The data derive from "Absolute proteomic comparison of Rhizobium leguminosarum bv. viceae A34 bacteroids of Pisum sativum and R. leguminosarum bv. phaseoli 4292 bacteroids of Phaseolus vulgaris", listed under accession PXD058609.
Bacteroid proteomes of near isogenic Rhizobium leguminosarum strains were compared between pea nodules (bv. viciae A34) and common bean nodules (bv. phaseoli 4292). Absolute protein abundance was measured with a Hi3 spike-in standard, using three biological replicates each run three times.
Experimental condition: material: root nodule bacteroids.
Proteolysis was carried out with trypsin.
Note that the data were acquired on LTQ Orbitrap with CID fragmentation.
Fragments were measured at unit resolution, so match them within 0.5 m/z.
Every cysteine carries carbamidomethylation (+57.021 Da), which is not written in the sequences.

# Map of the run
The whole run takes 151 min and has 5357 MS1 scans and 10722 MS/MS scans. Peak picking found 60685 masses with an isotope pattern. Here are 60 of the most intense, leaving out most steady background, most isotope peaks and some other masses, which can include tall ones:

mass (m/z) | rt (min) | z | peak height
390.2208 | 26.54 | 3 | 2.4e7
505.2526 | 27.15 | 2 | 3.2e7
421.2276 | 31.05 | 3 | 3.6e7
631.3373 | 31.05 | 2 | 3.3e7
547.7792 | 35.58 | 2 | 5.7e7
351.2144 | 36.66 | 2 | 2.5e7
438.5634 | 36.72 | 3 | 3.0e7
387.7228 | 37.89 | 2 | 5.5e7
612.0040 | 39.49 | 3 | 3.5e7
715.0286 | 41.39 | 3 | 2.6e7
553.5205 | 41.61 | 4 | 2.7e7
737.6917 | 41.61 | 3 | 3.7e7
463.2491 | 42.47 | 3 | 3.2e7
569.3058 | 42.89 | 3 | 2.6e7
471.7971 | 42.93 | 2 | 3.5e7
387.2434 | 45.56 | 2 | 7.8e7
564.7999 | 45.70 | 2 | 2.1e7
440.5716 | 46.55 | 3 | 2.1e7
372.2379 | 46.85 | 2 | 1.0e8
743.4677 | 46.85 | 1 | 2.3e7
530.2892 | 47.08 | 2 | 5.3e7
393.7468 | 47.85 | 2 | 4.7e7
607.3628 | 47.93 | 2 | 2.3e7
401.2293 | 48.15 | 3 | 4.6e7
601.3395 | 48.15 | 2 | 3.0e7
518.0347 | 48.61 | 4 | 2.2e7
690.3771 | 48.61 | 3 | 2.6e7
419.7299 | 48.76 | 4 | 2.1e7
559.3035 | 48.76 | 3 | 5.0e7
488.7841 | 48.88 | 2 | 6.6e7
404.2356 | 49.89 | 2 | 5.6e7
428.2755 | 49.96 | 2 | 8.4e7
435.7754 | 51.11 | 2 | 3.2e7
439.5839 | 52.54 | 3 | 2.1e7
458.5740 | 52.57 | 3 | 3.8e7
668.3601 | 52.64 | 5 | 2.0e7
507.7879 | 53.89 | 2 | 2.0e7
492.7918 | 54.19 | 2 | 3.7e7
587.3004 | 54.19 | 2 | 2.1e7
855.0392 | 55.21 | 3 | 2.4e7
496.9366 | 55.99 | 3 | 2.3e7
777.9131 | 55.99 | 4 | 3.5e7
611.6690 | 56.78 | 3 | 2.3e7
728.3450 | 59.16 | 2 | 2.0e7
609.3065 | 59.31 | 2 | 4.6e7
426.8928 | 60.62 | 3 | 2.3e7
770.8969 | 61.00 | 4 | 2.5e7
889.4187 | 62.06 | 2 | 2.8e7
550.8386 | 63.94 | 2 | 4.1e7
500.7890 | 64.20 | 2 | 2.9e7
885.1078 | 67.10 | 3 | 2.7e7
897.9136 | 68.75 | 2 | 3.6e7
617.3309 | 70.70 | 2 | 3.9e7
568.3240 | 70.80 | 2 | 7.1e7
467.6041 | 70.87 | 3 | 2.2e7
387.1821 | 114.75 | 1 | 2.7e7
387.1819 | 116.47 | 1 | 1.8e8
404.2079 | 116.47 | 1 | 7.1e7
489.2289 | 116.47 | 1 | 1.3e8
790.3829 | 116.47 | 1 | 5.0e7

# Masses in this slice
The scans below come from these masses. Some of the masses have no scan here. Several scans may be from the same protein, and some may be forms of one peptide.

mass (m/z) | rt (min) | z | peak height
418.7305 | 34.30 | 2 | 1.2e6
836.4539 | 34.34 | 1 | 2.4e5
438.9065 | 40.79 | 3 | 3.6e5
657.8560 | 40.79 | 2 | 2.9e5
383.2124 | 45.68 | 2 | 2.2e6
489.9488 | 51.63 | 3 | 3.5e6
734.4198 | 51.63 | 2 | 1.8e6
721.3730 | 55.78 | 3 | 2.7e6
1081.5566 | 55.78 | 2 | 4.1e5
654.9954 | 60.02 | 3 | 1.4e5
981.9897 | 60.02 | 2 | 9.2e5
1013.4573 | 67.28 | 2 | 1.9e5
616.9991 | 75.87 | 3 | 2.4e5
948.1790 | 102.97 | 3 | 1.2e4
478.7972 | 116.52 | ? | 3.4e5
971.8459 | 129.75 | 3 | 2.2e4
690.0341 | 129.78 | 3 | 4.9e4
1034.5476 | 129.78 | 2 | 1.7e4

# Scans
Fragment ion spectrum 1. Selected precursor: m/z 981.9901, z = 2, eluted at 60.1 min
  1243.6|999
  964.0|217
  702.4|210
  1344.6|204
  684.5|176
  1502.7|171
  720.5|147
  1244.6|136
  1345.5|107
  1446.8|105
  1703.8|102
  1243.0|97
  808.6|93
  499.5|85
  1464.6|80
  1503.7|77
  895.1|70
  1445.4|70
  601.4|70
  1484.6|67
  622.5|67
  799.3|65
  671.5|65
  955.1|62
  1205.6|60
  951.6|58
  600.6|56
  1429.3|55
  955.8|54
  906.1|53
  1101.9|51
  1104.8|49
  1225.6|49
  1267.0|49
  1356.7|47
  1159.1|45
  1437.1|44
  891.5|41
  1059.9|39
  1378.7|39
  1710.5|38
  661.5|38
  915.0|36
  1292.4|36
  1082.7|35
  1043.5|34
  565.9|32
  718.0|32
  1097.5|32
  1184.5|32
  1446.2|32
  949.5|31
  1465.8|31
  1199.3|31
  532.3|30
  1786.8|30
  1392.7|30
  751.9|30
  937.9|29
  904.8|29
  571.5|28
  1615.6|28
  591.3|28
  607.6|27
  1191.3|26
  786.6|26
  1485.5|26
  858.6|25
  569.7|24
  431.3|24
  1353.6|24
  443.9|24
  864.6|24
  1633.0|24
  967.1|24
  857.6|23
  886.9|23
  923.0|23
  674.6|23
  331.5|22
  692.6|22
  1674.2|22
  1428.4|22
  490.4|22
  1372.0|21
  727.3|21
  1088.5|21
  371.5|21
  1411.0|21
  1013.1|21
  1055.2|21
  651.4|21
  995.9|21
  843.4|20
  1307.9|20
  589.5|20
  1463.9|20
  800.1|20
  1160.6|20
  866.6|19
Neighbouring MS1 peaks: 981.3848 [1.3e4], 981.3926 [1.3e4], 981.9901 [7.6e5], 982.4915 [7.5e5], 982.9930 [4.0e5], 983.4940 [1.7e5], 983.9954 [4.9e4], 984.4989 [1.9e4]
Hits:
#1 FAELGTTPSSDADATPAALK, 99%
Source protein: Tripartite tricarboxylate transporter substrate binding protein BugD (EHI47_28980, A0A444HNM0)
Identified fragments:
* 499.5 = y_5+
* 671.5 = y_7+
* 786.6 = y_8+
* 857.6 = y_9+
* 1243.6 = y_13+
* 1344.6 = y_14+
* 1502.7 = y_16+
* 808.6 = y_17++
* 720.5 = b_7+
* 1292.4 = b_13+
* 1464.6 = b_15+
* 1703.8 = b_18+
* 1225.6 = y_13-H2O+
* 1484.6 = y_16-H2O+
* 601.4 = b_6-H2O+
* 702.4 = b_7-H2O+
* 1088.5 = b_11-H2O+
* 1446.8 = b_15-H2O+
* 591.3 = a_6+
* 1244.6 = y_13+ isotope
* 1485.5 = y_16-H2O+ isotope
* 1503.7 = y_16+ isotope

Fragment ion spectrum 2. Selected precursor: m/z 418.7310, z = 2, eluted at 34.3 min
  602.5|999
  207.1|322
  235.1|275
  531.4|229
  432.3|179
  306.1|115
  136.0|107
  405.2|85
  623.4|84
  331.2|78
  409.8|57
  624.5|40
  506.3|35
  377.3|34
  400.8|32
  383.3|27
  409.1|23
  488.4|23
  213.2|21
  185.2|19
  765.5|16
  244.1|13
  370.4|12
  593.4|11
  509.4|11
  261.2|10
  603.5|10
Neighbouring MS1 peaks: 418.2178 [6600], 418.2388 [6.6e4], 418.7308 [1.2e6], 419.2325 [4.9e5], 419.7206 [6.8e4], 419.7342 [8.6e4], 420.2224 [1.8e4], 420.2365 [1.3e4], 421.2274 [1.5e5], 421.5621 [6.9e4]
Hits:
#1 AYAVTSPK, 99%
Source protein: Tripartite tricarboxylate transporter substrate binding protein BugD (EHI47_28980, A0A444HNM0)
Identified fragments:
* 244.1 = y_2+
* 331.2 = y_3+
* 432.3 = y_4+
* 531.4 = y_5+
* 602.5 = y_6+
* 383.3 = y_7++
* 235.1 = b_2+
* 306.1 = b_3+
* 405.2 = b_4+
* 506.3 = b_5+
* 593.4 = b_6+
* 488.4 = b_5-H2O+
* 207.1 = a_2+
* 377.3 = a_4+
* 409.8 = precursor-H2O++
* 136.0 = Y immonium
* 603.5 = y_6+ isotope

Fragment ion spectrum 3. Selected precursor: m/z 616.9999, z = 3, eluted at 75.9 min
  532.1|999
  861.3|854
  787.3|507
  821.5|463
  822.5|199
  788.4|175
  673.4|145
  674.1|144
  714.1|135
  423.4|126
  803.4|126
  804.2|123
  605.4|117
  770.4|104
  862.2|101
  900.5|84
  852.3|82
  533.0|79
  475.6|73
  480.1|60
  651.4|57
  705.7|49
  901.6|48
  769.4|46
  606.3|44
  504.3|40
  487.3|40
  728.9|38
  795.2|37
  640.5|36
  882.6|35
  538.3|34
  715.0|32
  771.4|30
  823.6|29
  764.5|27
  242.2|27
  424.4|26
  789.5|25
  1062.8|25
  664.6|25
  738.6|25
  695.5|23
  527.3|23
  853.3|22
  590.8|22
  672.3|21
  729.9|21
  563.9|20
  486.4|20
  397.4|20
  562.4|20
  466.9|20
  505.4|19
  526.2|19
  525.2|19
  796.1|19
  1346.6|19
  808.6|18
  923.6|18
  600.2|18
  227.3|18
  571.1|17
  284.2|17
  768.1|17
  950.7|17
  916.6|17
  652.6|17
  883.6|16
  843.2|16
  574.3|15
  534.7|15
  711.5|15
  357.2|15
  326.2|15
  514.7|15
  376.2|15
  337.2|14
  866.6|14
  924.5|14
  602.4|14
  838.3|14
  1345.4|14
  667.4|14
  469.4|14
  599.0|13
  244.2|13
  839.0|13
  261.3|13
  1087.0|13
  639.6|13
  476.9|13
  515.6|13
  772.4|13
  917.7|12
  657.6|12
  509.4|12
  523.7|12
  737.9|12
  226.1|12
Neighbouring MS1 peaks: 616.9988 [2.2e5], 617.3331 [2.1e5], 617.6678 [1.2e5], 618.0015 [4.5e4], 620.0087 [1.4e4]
Hits:
#1 KDMEPADLKGLIDYIK, 70%
#2 KDMEPADLKGLIDYLK, 30%
These differ only by I and L, which have the same mass.
Source protein: Tripartite tricarboxylate transporter substrate binding protein BugD (EHI47_28980, A0A444HNM0)
Identified fragments for the first candidate:
* 423.4 = y_3+
* 538.3 = y_4+
* 651.4 = y_5+
* 764.5 = y_6+
* 821.5 = y_7+
* 475.6 = y_8++
* 1062.8 = y_9+
* 532.1 = y_9++
* 673.4 = y_12++
* 803.4 = y_14++
* 861.3 = y_15++
* 504.3 = b_4+
* 672.3 = b_6+
* 787.3 = b_7+
* 900.5 = b_8+
* 714.1 = b_13++
* 242.2 = y_2-H2O+
* 664.6 = y_12-H2O++
* 728.9 = y_13-H2O++
* 487.3 = b_4-NH3+
* 769.4 = b_7-H2O+
* 770.4 = b_7-NH3+
* 852.3 = b_15++ or y_15-H2O++
* 424.4 = y_3+ isotope
* 652.6 = y_5+ isotope
* 771.4 = b_7-NH3+ isotope
* 788.4 = b_7+ isotope
* 822.5 = y_7+ isotope
* 901.6 = b_8+ isotope

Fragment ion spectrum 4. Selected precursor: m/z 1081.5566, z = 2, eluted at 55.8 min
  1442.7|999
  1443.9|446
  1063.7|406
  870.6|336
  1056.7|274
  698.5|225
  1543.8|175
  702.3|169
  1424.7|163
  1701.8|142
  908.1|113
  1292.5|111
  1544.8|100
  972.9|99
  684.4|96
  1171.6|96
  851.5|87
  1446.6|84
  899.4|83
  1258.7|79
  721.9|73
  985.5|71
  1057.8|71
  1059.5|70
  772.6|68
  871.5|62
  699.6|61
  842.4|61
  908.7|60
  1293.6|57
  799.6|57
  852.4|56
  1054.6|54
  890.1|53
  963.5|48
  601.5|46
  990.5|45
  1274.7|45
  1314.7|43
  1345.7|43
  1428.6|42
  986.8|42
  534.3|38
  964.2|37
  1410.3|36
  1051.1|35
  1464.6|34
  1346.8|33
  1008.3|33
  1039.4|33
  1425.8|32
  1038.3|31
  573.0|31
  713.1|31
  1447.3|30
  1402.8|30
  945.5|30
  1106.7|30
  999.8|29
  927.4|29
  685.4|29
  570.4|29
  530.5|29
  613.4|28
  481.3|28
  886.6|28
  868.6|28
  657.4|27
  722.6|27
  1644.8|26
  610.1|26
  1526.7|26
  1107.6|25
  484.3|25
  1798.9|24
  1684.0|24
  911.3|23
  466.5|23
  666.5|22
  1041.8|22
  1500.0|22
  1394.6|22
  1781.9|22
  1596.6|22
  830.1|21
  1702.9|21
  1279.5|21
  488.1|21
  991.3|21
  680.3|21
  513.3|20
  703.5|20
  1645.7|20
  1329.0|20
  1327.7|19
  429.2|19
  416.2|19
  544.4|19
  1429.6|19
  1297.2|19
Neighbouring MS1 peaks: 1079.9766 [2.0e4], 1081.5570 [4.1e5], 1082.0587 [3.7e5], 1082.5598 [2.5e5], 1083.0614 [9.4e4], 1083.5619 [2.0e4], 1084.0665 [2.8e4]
Relative to scan 1, this peptide measures about 199.13 Da heavier. The peaks in common include scan 1's b_13+ and b_15+. Moved by the same mass: scan 1's y_5+ to 698.5 (y_7+ here), y_7+ to 870.6 (y_9+ here), y_8+ to 985.5 (y_10+ here), y_9+ to 1056.7 (y_11+ here), y_13+ to 1442.7 (y_15+ here).
Hits:
#1 FAELGTTPSSDADATPAALKAK, 99%
Source protein: Tripartite tricarboxylate transporter substrate binding protein BugD (EHI47_28980, A0A444HNM0)
Identified fragments:
* 530.5 = y_5+
* 601.5 = y_6+
* 698.5 = y_7+
* 799.6 = y_8+
* 870.6 = y_9+
* 985.5 = y_10+
* 1056.7 = y_11+
* 1171.6 = y_12+
* 1258.7 = y_13+
* 1345.7 = y_14+
* 1442.7 = y_15+
* 721.9 = y_15++
* 1543.8 = y_16+
* 1644.8 = y_17+
* 1701.8 = y_18+
* 851.5 = y_18++
* 908.1 = y_19++
* 1292.5 = b_13+
* 1464.6 = b_15+
* 513.3 = y_5-NH3+
* 1327.7 = y_14-H2O+
* 1424.7 = y_15-H2O+
* 702.3 = b_7-H2O+
* 1446.6 = b_15-H2O+
* 1798.9 = b_19-H2O+
* 963.5 = a_10+
* 972.9 = b_20++ or y_20++
* 699.6 = y_7+ isotope
* 703.5 = b_7-H2O+ isotope
* 871.5 = y_9+ isotope
* 1057.8 = y_11+ isotope
* 1293.6 = b_13+ isotope
* 1346.8 = y_14+ isotope
* 1425.8 = y_15-H2O+ isotope
* 1443.9 = y_15+ isotope
* 1544.8 = y_16+ isotope
* 1645.7 = y_17+ isotope
* 1702.9 = y_18+ isotope

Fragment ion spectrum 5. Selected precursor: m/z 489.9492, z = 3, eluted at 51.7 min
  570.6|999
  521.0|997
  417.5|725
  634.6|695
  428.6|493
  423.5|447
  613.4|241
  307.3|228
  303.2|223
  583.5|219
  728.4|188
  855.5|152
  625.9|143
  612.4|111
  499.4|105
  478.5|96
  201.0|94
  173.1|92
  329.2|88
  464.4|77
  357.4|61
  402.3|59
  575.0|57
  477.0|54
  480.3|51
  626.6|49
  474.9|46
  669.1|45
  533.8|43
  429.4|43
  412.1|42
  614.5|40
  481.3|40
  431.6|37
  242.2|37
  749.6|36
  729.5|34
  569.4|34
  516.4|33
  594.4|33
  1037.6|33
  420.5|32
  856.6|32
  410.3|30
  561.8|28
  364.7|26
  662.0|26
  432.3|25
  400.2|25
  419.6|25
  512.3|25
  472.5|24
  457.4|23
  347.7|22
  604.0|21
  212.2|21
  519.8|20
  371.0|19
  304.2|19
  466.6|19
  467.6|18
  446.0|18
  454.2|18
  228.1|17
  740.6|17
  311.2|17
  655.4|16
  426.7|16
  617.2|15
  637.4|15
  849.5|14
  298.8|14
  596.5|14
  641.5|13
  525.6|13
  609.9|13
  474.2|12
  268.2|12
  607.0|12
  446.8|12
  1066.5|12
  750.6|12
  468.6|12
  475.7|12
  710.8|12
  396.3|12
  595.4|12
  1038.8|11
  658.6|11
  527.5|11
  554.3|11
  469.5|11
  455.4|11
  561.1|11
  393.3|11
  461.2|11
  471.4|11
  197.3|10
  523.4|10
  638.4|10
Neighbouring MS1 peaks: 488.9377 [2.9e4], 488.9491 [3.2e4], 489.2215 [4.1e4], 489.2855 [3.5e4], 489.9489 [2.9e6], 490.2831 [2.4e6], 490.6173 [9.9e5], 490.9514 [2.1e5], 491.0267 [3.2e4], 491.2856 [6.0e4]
Hits:
#1 SLQVALKDPNVGAR, 99%
Source protein: Tripartite tricarboxylate transporter substrate binding protein BugD (EHI47_28980, A0A444HNM0)
Identified fragments:
* 303.2 = y_3+
* 402.3 = y_4+
* 516.4 = y_5+
* 613.4 = y_6+
* 307.3 = y_6++
* 728.4 = y_7+
* 364.7 = y_7++
* 521.0 = y_10++
* 570.6 = y_11++
* 634.6 = y_12++
* 423.5 = y_12+++
* 201.0 = b_2+
* 329.2 = b_3+
* 499.4 = b_5+
* 855.5 = b_8+
* 533.8 = b_10++
* 583.5 = b_11++
* 410.3 = b_4-H2O+
* 594.4 = b_6-H2O+
* 173.1 = a_2+
* 428.6 = b_8++ or y_8++
* 614.5 = y_6+ isotope
* 729.5 = y_7+ isotope

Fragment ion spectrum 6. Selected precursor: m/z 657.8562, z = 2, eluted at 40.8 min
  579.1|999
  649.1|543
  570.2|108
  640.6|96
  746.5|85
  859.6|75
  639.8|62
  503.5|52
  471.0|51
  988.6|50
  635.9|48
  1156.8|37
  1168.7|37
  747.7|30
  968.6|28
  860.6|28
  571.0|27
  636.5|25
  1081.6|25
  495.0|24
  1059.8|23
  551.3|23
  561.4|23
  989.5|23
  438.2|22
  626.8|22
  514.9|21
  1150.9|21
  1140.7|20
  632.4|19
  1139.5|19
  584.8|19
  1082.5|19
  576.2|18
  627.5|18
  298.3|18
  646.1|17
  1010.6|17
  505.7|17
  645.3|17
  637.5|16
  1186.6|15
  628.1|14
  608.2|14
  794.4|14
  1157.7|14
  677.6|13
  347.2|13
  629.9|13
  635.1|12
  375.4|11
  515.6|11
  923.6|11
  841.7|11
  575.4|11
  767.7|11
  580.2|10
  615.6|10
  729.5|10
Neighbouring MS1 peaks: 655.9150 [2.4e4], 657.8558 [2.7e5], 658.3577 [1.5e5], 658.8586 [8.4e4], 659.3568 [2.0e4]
Hits:
#1 GTPAEINERLSK, 99%
Source protein: Tripartite tricarboxylate transporter substrate binding protein BugD (EHI47_28980, A0A444HNM0)
Identified fragments:
* 503.5 = y_4+
* 746.5 = y_6+
* 859.6 = y_7+
* 988.6 = y_8+
* 495.0 = y_8++
* 1059.8 = y_9+
* 1156.8 = y_10+
* 579.1 = y_10++
* 968.6 = b_9+
* 1081.6 = b_10+
* 1168.7 = b_11+
* 570.2 = y_10-H2O++
* 438.2 = b_5-H2O+
* 551.3 = b_6-H2O+
* 1140.7 = a_11+
* 649.1 = precursor-H2O++
* 747.7 = y_6+ isotope
* 860.6 = y_7+ isotope
* 989.5 = y_8+ isotope
* 1082.5 = b_10+ isotope
* 1157.7 = y_10+ isotope

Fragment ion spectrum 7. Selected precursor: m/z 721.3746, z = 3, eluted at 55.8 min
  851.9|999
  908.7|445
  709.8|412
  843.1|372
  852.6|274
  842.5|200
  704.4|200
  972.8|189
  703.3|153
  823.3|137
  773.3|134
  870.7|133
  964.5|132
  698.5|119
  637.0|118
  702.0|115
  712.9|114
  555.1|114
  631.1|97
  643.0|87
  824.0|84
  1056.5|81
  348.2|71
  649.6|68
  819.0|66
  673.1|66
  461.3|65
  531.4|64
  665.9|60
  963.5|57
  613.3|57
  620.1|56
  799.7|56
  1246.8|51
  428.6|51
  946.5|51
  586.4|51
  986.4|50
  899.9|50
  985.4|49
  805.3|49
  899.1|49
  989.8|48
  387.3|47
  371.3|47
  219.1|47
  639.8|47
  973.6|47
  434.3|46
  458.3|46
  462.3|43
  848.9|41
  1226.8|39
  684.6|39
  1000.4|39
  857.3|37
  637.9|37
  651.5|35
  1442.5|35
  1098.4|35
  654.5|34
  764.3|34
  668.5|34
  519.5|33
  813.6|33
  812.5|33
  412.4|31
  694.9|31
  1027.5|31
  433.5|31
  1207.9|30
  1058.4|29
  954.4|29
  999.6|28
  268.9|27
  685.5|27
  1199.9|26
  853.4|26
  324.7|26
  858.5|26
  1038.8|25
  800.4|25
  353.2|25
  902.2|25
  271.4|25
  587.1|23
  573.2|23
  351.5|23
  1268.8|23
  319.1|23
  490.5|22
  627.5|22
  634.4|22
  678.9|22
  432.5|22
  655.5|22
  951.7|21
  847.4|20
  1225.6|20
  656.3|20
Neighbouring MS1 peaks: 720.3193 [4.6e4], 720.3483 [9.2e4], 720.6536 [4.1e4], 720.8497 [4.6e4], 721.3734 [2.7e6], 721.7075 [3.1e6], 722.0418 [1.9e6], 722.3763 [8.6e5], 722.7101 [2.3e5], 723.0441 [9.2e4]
Same neutral mass as scan 4, in a different charge state and at about the same time. The peaks in common include that scan's y_7+, y_9+, y_11+ and y_18++.
Hits:
#1 FAELGTTPSSDADATPAALKAK, 99%
Source protein: Tripartite tricarboxylate transporter substrate binding protein BugD (EHI47_28980, A0A444HNM0)
Identified fragments:
* 698.5 = y_7+
* 870.7 = y_9+
* 1056.5 = y_11+
* 586.4 = y_12++
* 823.3 = y_17++
* 851.9 = y_18++
* 972.8 = y_20++
* 219.1 = b_2+
* 348.2 = b_3+
* 461.3 = b_4+
* 712.9 = y_15-H2O++
* 842.5 = y_18-H2O++
* 643.0 = y_20-H2O+++

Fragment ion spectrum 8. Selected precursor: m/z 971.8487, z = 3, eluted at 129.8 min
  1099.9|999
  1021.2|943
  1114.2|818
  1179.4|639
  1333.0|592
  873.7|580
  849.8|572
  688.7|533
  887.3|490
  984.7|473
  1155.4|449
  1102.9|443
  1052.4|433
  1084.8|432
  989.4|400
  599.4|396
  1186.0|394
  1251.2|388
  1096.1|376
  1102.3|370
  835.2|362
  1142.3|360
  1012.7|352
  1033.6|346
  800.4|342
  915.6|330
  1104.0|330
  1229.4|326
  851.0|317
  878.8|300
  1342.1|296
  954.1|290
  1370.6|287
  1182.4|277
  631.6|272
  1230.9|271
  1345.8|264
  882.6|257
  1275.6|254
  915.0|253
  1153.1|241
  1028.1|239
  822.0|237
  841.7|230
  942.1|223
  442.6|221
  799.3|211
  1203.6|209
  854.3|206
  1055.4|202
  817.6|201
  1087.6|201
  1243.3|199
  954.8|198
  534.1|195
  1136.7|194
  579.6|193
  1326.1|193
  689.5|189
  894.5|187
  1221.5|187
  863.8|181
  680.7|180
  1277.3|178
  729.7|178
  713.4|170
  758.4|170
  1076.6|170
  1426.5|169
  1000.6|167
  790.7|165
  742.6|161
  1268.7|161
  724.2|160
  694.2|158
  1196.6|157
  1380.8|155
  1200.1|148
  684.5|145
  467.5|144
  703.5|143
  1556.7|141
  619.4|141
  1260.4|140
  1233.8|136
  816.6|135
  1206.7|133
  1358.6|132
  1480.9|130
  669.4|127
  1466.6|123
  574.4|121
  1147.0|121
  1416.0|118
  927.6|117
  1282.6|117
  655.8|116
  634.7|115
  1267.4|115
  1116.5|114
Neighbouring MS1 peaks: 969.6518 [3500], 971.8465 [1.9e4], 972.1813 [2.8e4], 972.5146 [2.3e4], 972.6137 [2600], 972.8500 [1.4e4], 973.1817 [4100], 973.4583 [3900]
Hits:
#1 LVAESMSKDLGQQIVVENVGGAGGTLGAGR, 90%
Source protein: Tripartite tricarboxylate transporter substrate binding protein BugD (EHI47_28980, A0A444HNM0)
Identified fragments:
* 574.4 = y_6+
* 816.6 = y_10+
* 873.7 = y_11+
* 1251.2 = y_26++
* 800.4 = b_15++
* 849.8 = b_16++
* 1021.2 = b_19++
* 1142.3 = y_24++ or b_23++
* 1370.6 = b_29++ or b_13-NH3+

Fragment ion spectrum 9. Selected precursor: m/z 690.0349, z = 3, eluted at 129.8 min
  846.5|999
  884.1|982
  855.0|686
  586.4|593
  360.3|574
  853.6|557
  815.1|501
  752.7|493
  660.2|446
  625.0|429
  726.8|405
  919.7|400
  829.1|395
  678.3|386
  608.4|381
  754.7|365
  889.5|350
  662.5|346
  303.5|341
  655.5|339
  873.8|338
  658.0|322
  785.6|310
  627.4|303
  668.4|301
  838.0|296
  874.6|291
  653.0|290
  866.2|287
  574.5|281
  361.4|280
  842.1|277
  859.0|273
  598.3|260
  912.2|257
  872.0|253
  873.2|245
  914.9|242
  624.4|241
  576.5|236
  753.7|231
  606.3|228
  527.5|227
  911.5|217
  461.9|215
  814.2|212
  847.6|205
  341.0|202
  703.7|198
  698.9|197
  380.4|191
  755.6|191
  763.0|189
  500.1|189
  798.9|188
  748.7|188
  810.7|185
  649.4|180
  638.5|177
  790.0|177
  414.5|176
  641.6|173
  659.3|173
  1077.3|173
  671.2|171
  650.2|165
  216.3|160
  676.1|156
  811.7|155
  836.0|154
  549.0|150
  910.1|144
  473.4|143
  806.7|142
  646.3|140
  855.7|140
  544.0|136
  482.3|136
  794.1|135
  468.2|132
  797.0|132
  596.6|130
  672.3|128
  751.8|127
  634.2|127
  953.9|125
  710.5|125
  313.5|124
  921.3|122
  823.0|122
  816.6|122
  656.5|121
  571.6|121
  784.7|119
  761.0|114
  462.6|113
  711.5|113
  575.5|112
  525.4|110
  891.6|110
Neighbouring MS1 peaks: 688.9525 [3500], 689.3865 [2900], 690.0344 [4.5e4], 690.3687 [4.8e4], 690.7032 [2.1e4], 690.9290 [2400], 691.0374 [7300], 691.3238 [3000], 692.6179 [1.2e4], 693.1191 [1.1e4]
Compared with scan 8, the neutral mass is about 845.44 Da lighter. Shared peaks include that scan's y_6+, y_10+ and y_11+.
Hits:
#1 DLGQQIVVENVGGAGGTLGAGR, 99%
Source protein: Tripartite tricarboxylate transporter substrate binding protein BugD (EHI47_28980, A0A444HNM0)
Identified fragments:
* 303.5 = y_3+
* 360.3 = y_4+
* 473.4 = y_5+
* 574.5 = y_6+
* 816.6 = y_10+
* 873.8 = y_11+
* 544.0 = y_13++
* 608.4 = y_14++
* 658.0 = y_15++
* 414.5 = b_4+
* 754.7 = b_7+
* 853.6 = b_8+
* 798.9 = b_17++
* 855.0 = b_18++
* 655.5 = b_6+ or b_13++
* 575.5 = y_6+ isotope
* 755.6 = b_7+ isotope

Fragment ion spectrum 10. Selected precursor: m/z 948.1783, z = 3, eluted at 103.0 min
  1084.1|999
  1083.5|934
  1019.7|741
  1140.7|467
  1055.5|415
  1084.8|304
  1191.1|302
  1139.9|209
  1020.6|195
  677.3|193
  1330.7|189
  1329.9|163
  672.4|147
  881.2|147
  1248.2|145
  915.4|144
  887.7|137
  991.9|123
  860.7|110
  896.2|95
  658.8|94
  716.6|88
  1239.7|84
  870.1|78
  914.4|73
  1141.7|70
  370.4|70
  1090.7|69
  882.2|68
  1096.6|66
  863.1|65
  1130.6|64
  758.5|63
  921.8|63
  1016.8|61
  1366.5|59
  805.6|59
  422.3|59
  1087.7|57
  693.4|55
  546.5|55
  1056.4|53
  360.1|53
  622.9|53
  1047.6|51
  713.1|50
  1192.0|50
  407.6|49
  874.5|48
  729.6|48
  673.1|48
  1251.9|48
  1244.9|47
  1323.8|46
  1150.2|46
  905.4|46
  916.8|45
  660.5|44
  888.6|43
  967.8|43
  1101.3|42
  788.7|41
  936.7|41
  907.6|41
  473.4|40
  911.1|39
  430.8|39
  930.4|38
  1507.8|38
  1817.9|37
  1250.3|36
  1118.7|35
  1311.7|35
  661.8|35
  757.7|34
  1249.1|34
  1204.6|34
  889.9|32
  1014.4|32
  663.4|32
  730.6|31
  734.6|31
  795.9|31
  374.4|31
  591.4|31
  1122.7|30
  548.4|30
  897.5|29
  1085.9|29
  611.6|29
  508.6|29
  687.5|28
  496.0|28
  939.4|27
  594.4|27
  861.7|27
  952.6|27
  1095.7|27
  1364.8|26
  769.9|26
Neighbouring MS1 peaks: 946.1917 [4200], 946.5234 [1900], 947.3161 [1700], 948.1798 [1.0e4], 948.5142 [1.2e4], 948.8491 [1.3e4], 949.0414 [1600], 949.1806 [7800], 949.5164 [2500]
Hits:
#1 LAYDTLGAFDYVGLVTEVPMTIVARK, 99%
Source protein: Tripartite tricarboxylate transporter substrate binding protein BugD (EHI47_28980, A0A444HNM0)
Identified fragments:
* 687.5 = y_6+
* 915.4 = y_8+
* 1014.4 = y_9+
* 672.4 = y_12++
* 1019.7 = y_18++
* 1055.5 = y_19++
* 1083.5 = y_20++
* 1139.9 = y_21++
* 1191.1 = y_22++
* 1248.2 = y_23++
* 1329.9 = y_24++
* 677.3 = b_6+
* 952.6 = b_9+
* 897.5 = y_8-H2O+
* 881.2 = y_24-NH3+++ or y_24-H2O+++

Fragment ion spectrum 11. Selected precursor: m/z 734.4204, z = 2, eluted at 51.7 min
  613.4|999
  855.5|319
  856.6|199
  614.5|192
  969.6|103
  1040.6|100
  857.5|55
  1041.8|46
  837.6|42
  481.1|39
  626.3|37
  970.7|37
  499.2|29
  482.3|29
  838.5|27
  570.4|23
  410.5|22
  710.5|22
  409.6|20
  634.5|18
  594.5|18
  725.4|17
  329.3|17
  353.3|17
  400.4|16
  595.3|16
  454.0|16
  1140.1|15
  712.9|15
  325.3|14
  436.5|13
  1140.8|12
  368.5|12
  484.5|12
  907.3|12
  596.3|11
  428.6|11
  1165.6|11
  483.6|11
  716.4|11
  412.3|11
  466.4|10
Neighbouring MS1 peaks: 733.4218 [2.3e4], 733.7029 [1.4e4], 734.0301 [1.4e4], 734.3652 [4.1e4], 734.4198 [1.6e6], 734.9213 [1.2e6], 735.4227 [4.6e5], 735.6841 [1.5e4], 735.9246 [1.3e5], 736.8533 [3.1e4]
The same neutral mass as scan 5, at another charge and at about the same time. The peaks in common include that scan's b_8+, y_6+ and y_11++.
Hits:
#1 SLQVALKDPNVGAR, 99%
Source protein: Tripartite tricarboxylate transporter substrate binding protein BugD (EHI47_28980, A0A444HNM0)
Identified fragments:
* 613.4 = y_6+
* 856.6 = y_8+
* 969.6 = y_9+
* 1040.6 = y_10+
* 570.4 = y_11++
* 855.5 = b_8+
* 710.5 = y_7-H2O+
* 410.5 = b_4-H2O+
* 837.6 = b_8-H2O+
* 614.5 = y_6+ isotope
* 857.5 = y_8+ isotope
* 970.7 = y_9+ isotope
* 1041.8 = y_10+ isotope

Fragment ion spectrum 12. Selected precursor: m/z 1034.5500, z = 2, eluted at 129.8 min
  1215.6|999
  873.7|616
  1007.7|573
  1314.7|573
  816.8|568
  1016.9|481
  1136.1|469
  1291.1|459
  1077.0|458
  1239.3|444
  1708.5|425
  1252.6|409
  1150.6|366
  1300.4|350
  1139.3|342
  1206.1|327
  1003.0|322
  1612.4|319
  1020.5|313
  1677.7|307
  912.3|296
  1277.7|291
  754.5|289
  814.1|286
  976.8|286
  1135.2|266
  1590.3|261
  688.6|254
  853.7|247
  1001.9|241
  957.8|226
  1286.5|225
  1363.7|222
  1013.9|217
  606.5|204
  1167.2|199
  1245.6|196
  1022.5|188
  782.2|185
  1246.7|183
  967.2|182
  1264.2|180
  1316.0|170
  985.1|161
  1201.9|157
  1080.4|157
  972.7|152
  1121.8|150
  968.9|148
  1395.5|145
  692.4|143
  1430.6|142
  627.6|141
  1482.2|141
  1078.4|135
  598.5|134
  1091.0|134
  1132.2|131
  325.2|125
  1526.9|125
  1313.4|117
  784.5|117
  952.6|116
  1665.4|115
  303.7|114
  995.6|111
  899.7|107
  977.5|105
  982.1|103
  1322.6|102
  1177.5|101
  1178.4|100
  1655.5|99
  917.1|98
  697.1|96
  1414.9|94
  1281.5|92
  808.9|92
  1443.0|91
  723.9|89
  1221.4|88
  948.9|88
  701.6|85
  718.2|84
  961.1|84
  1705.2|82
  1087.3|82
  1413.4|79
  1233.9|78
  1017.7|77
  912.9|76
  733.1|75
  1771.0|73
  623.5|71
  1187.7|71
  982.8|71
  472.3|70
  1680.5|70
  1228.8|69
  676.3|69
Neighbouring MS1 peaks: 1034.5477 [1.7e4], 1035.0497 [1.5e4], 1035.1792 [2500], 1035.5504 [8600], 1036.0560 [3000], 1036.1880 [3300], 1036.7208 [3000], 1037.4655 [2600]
The same neutral mass as scan 9, at another charge and at about the same time. Shared peaks include that scan's b_7+, b_8+ and y_11+.
Hits:
#1 DLGQQIVVENVGGAGGTLGAGR, 99%
Source protein: Tripartite tricarboxylate transporter substrate binding protein BugD (EHI47_28980, A0A444HNM0)
Identified fragments:
* 688.6 = y_8+
* 873.7 = y_11+
* 972.7 = y_12+
* 1215.6 = y_14+
* 1314.7 = y_15+
* 1526.9 = y_17+
* 754.5 = b_7+
* 853.7 = b_8+
* 982.8 = b_9+
* 1252.6 = b_12+
* 1078.4 = b_10-H2O+
* 1363.7 = b_14-NH3+

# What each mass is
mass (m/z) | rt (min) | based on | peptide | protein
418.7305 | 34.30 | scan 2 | AYAVTSPK | Tripartite tricarboxylate transporter substrate binding protein BugD (A0A444HNM0)
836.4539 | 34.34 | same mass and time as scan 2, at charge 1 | AYAVTSPK | Tripartite tricarboxylate transporter substrate binding protein BugD (A0A444HNM0)
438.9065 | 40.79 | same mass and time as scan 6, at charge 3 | GTPAEINERLSK | Tripartite tricarboxylate transporter substrate binding protein BugD (A0A444HNM0)
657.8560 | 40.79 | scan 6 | GTPAEINERLSK | Tripartite tricarboxylate transporter substrate binding protein BugD (A0A444HNM0)
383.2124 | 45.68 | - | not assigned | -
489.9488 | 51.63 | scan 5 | SLQVALKDPNVGAR | Tripartite tricarboxylate transporter substrate binding protein BugD (A0A444HNM0)
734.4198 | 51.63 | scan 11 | SLQVALKDPNVGAR | Tripartite tricarboxylate transporter substrate binding protein BugD (A0A444HNM0)
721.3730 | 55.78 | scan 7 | FAELGTTPSSDADATPAALKAK | Tripartite tricarboxylate transporter substrate binding protein BugD (A0A444HNM0)
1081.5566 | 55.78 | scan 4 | FAELGTTPSSDADATPAALKAK | Tripartite tricarboxylate transporter substrate binding protein BugD (A0A444HNM0)
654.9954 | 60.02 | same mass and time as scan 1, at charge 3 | FAELGTTPSSDADATPAALK | Tripartite tricarboxylate transporter substrate binding protein BugD (A0A444HNM0)
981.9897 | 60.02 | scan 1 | FAELGTTPSSDADATPAALK | Tripartite tricarboxylate transporter substrate binding protein BugD (A0A444HNM0)
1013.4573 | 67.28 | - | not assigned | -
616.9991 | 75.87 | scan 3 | KDMEPADLKGLIDYIK (I or L uncertain) | Tripartite tricarboxylate transporter substrate binding protein BugD (A0A444HNM0)
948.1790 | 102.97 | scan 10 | LAYDTLGAFDYVGLVTEVPMTIVARK | Tripartite tricarboxylate transporter substrate binding protein BugD (A0A444HNM0)
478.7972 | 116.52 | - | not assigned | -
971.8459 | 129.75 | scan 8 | LVAESMSKDLGQQIVVENVGGAGGTLGAGR | Tripartite tricarboxylate transporter substrate binding protein BugD (A0A444HNM0)
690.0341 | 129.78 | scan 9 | DLGQQIVVENVGGAGGTLGAGR | Tripartite tricarboxylate transporter substrate binding protein BugD (A0A444HNM0)
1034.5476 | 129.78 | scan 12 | DLGQQIVVENVGGAGGTLGAGR | Tripartite tricarboxylate transporter substrate binding protein BugD (A0A444HNM0)

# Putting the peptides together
- Scans 1, 2, 3, 4, 5, 6, 7, 8, 9, 10, 11 and 12: 9 peptides of Tripartite tricarboxylate transporter substrate binding protein BugD (EHI47_28980, A0A444HNM0). These scans cover residues 51-80, 108-148, 221-228 and 260-307 of its 327 residues.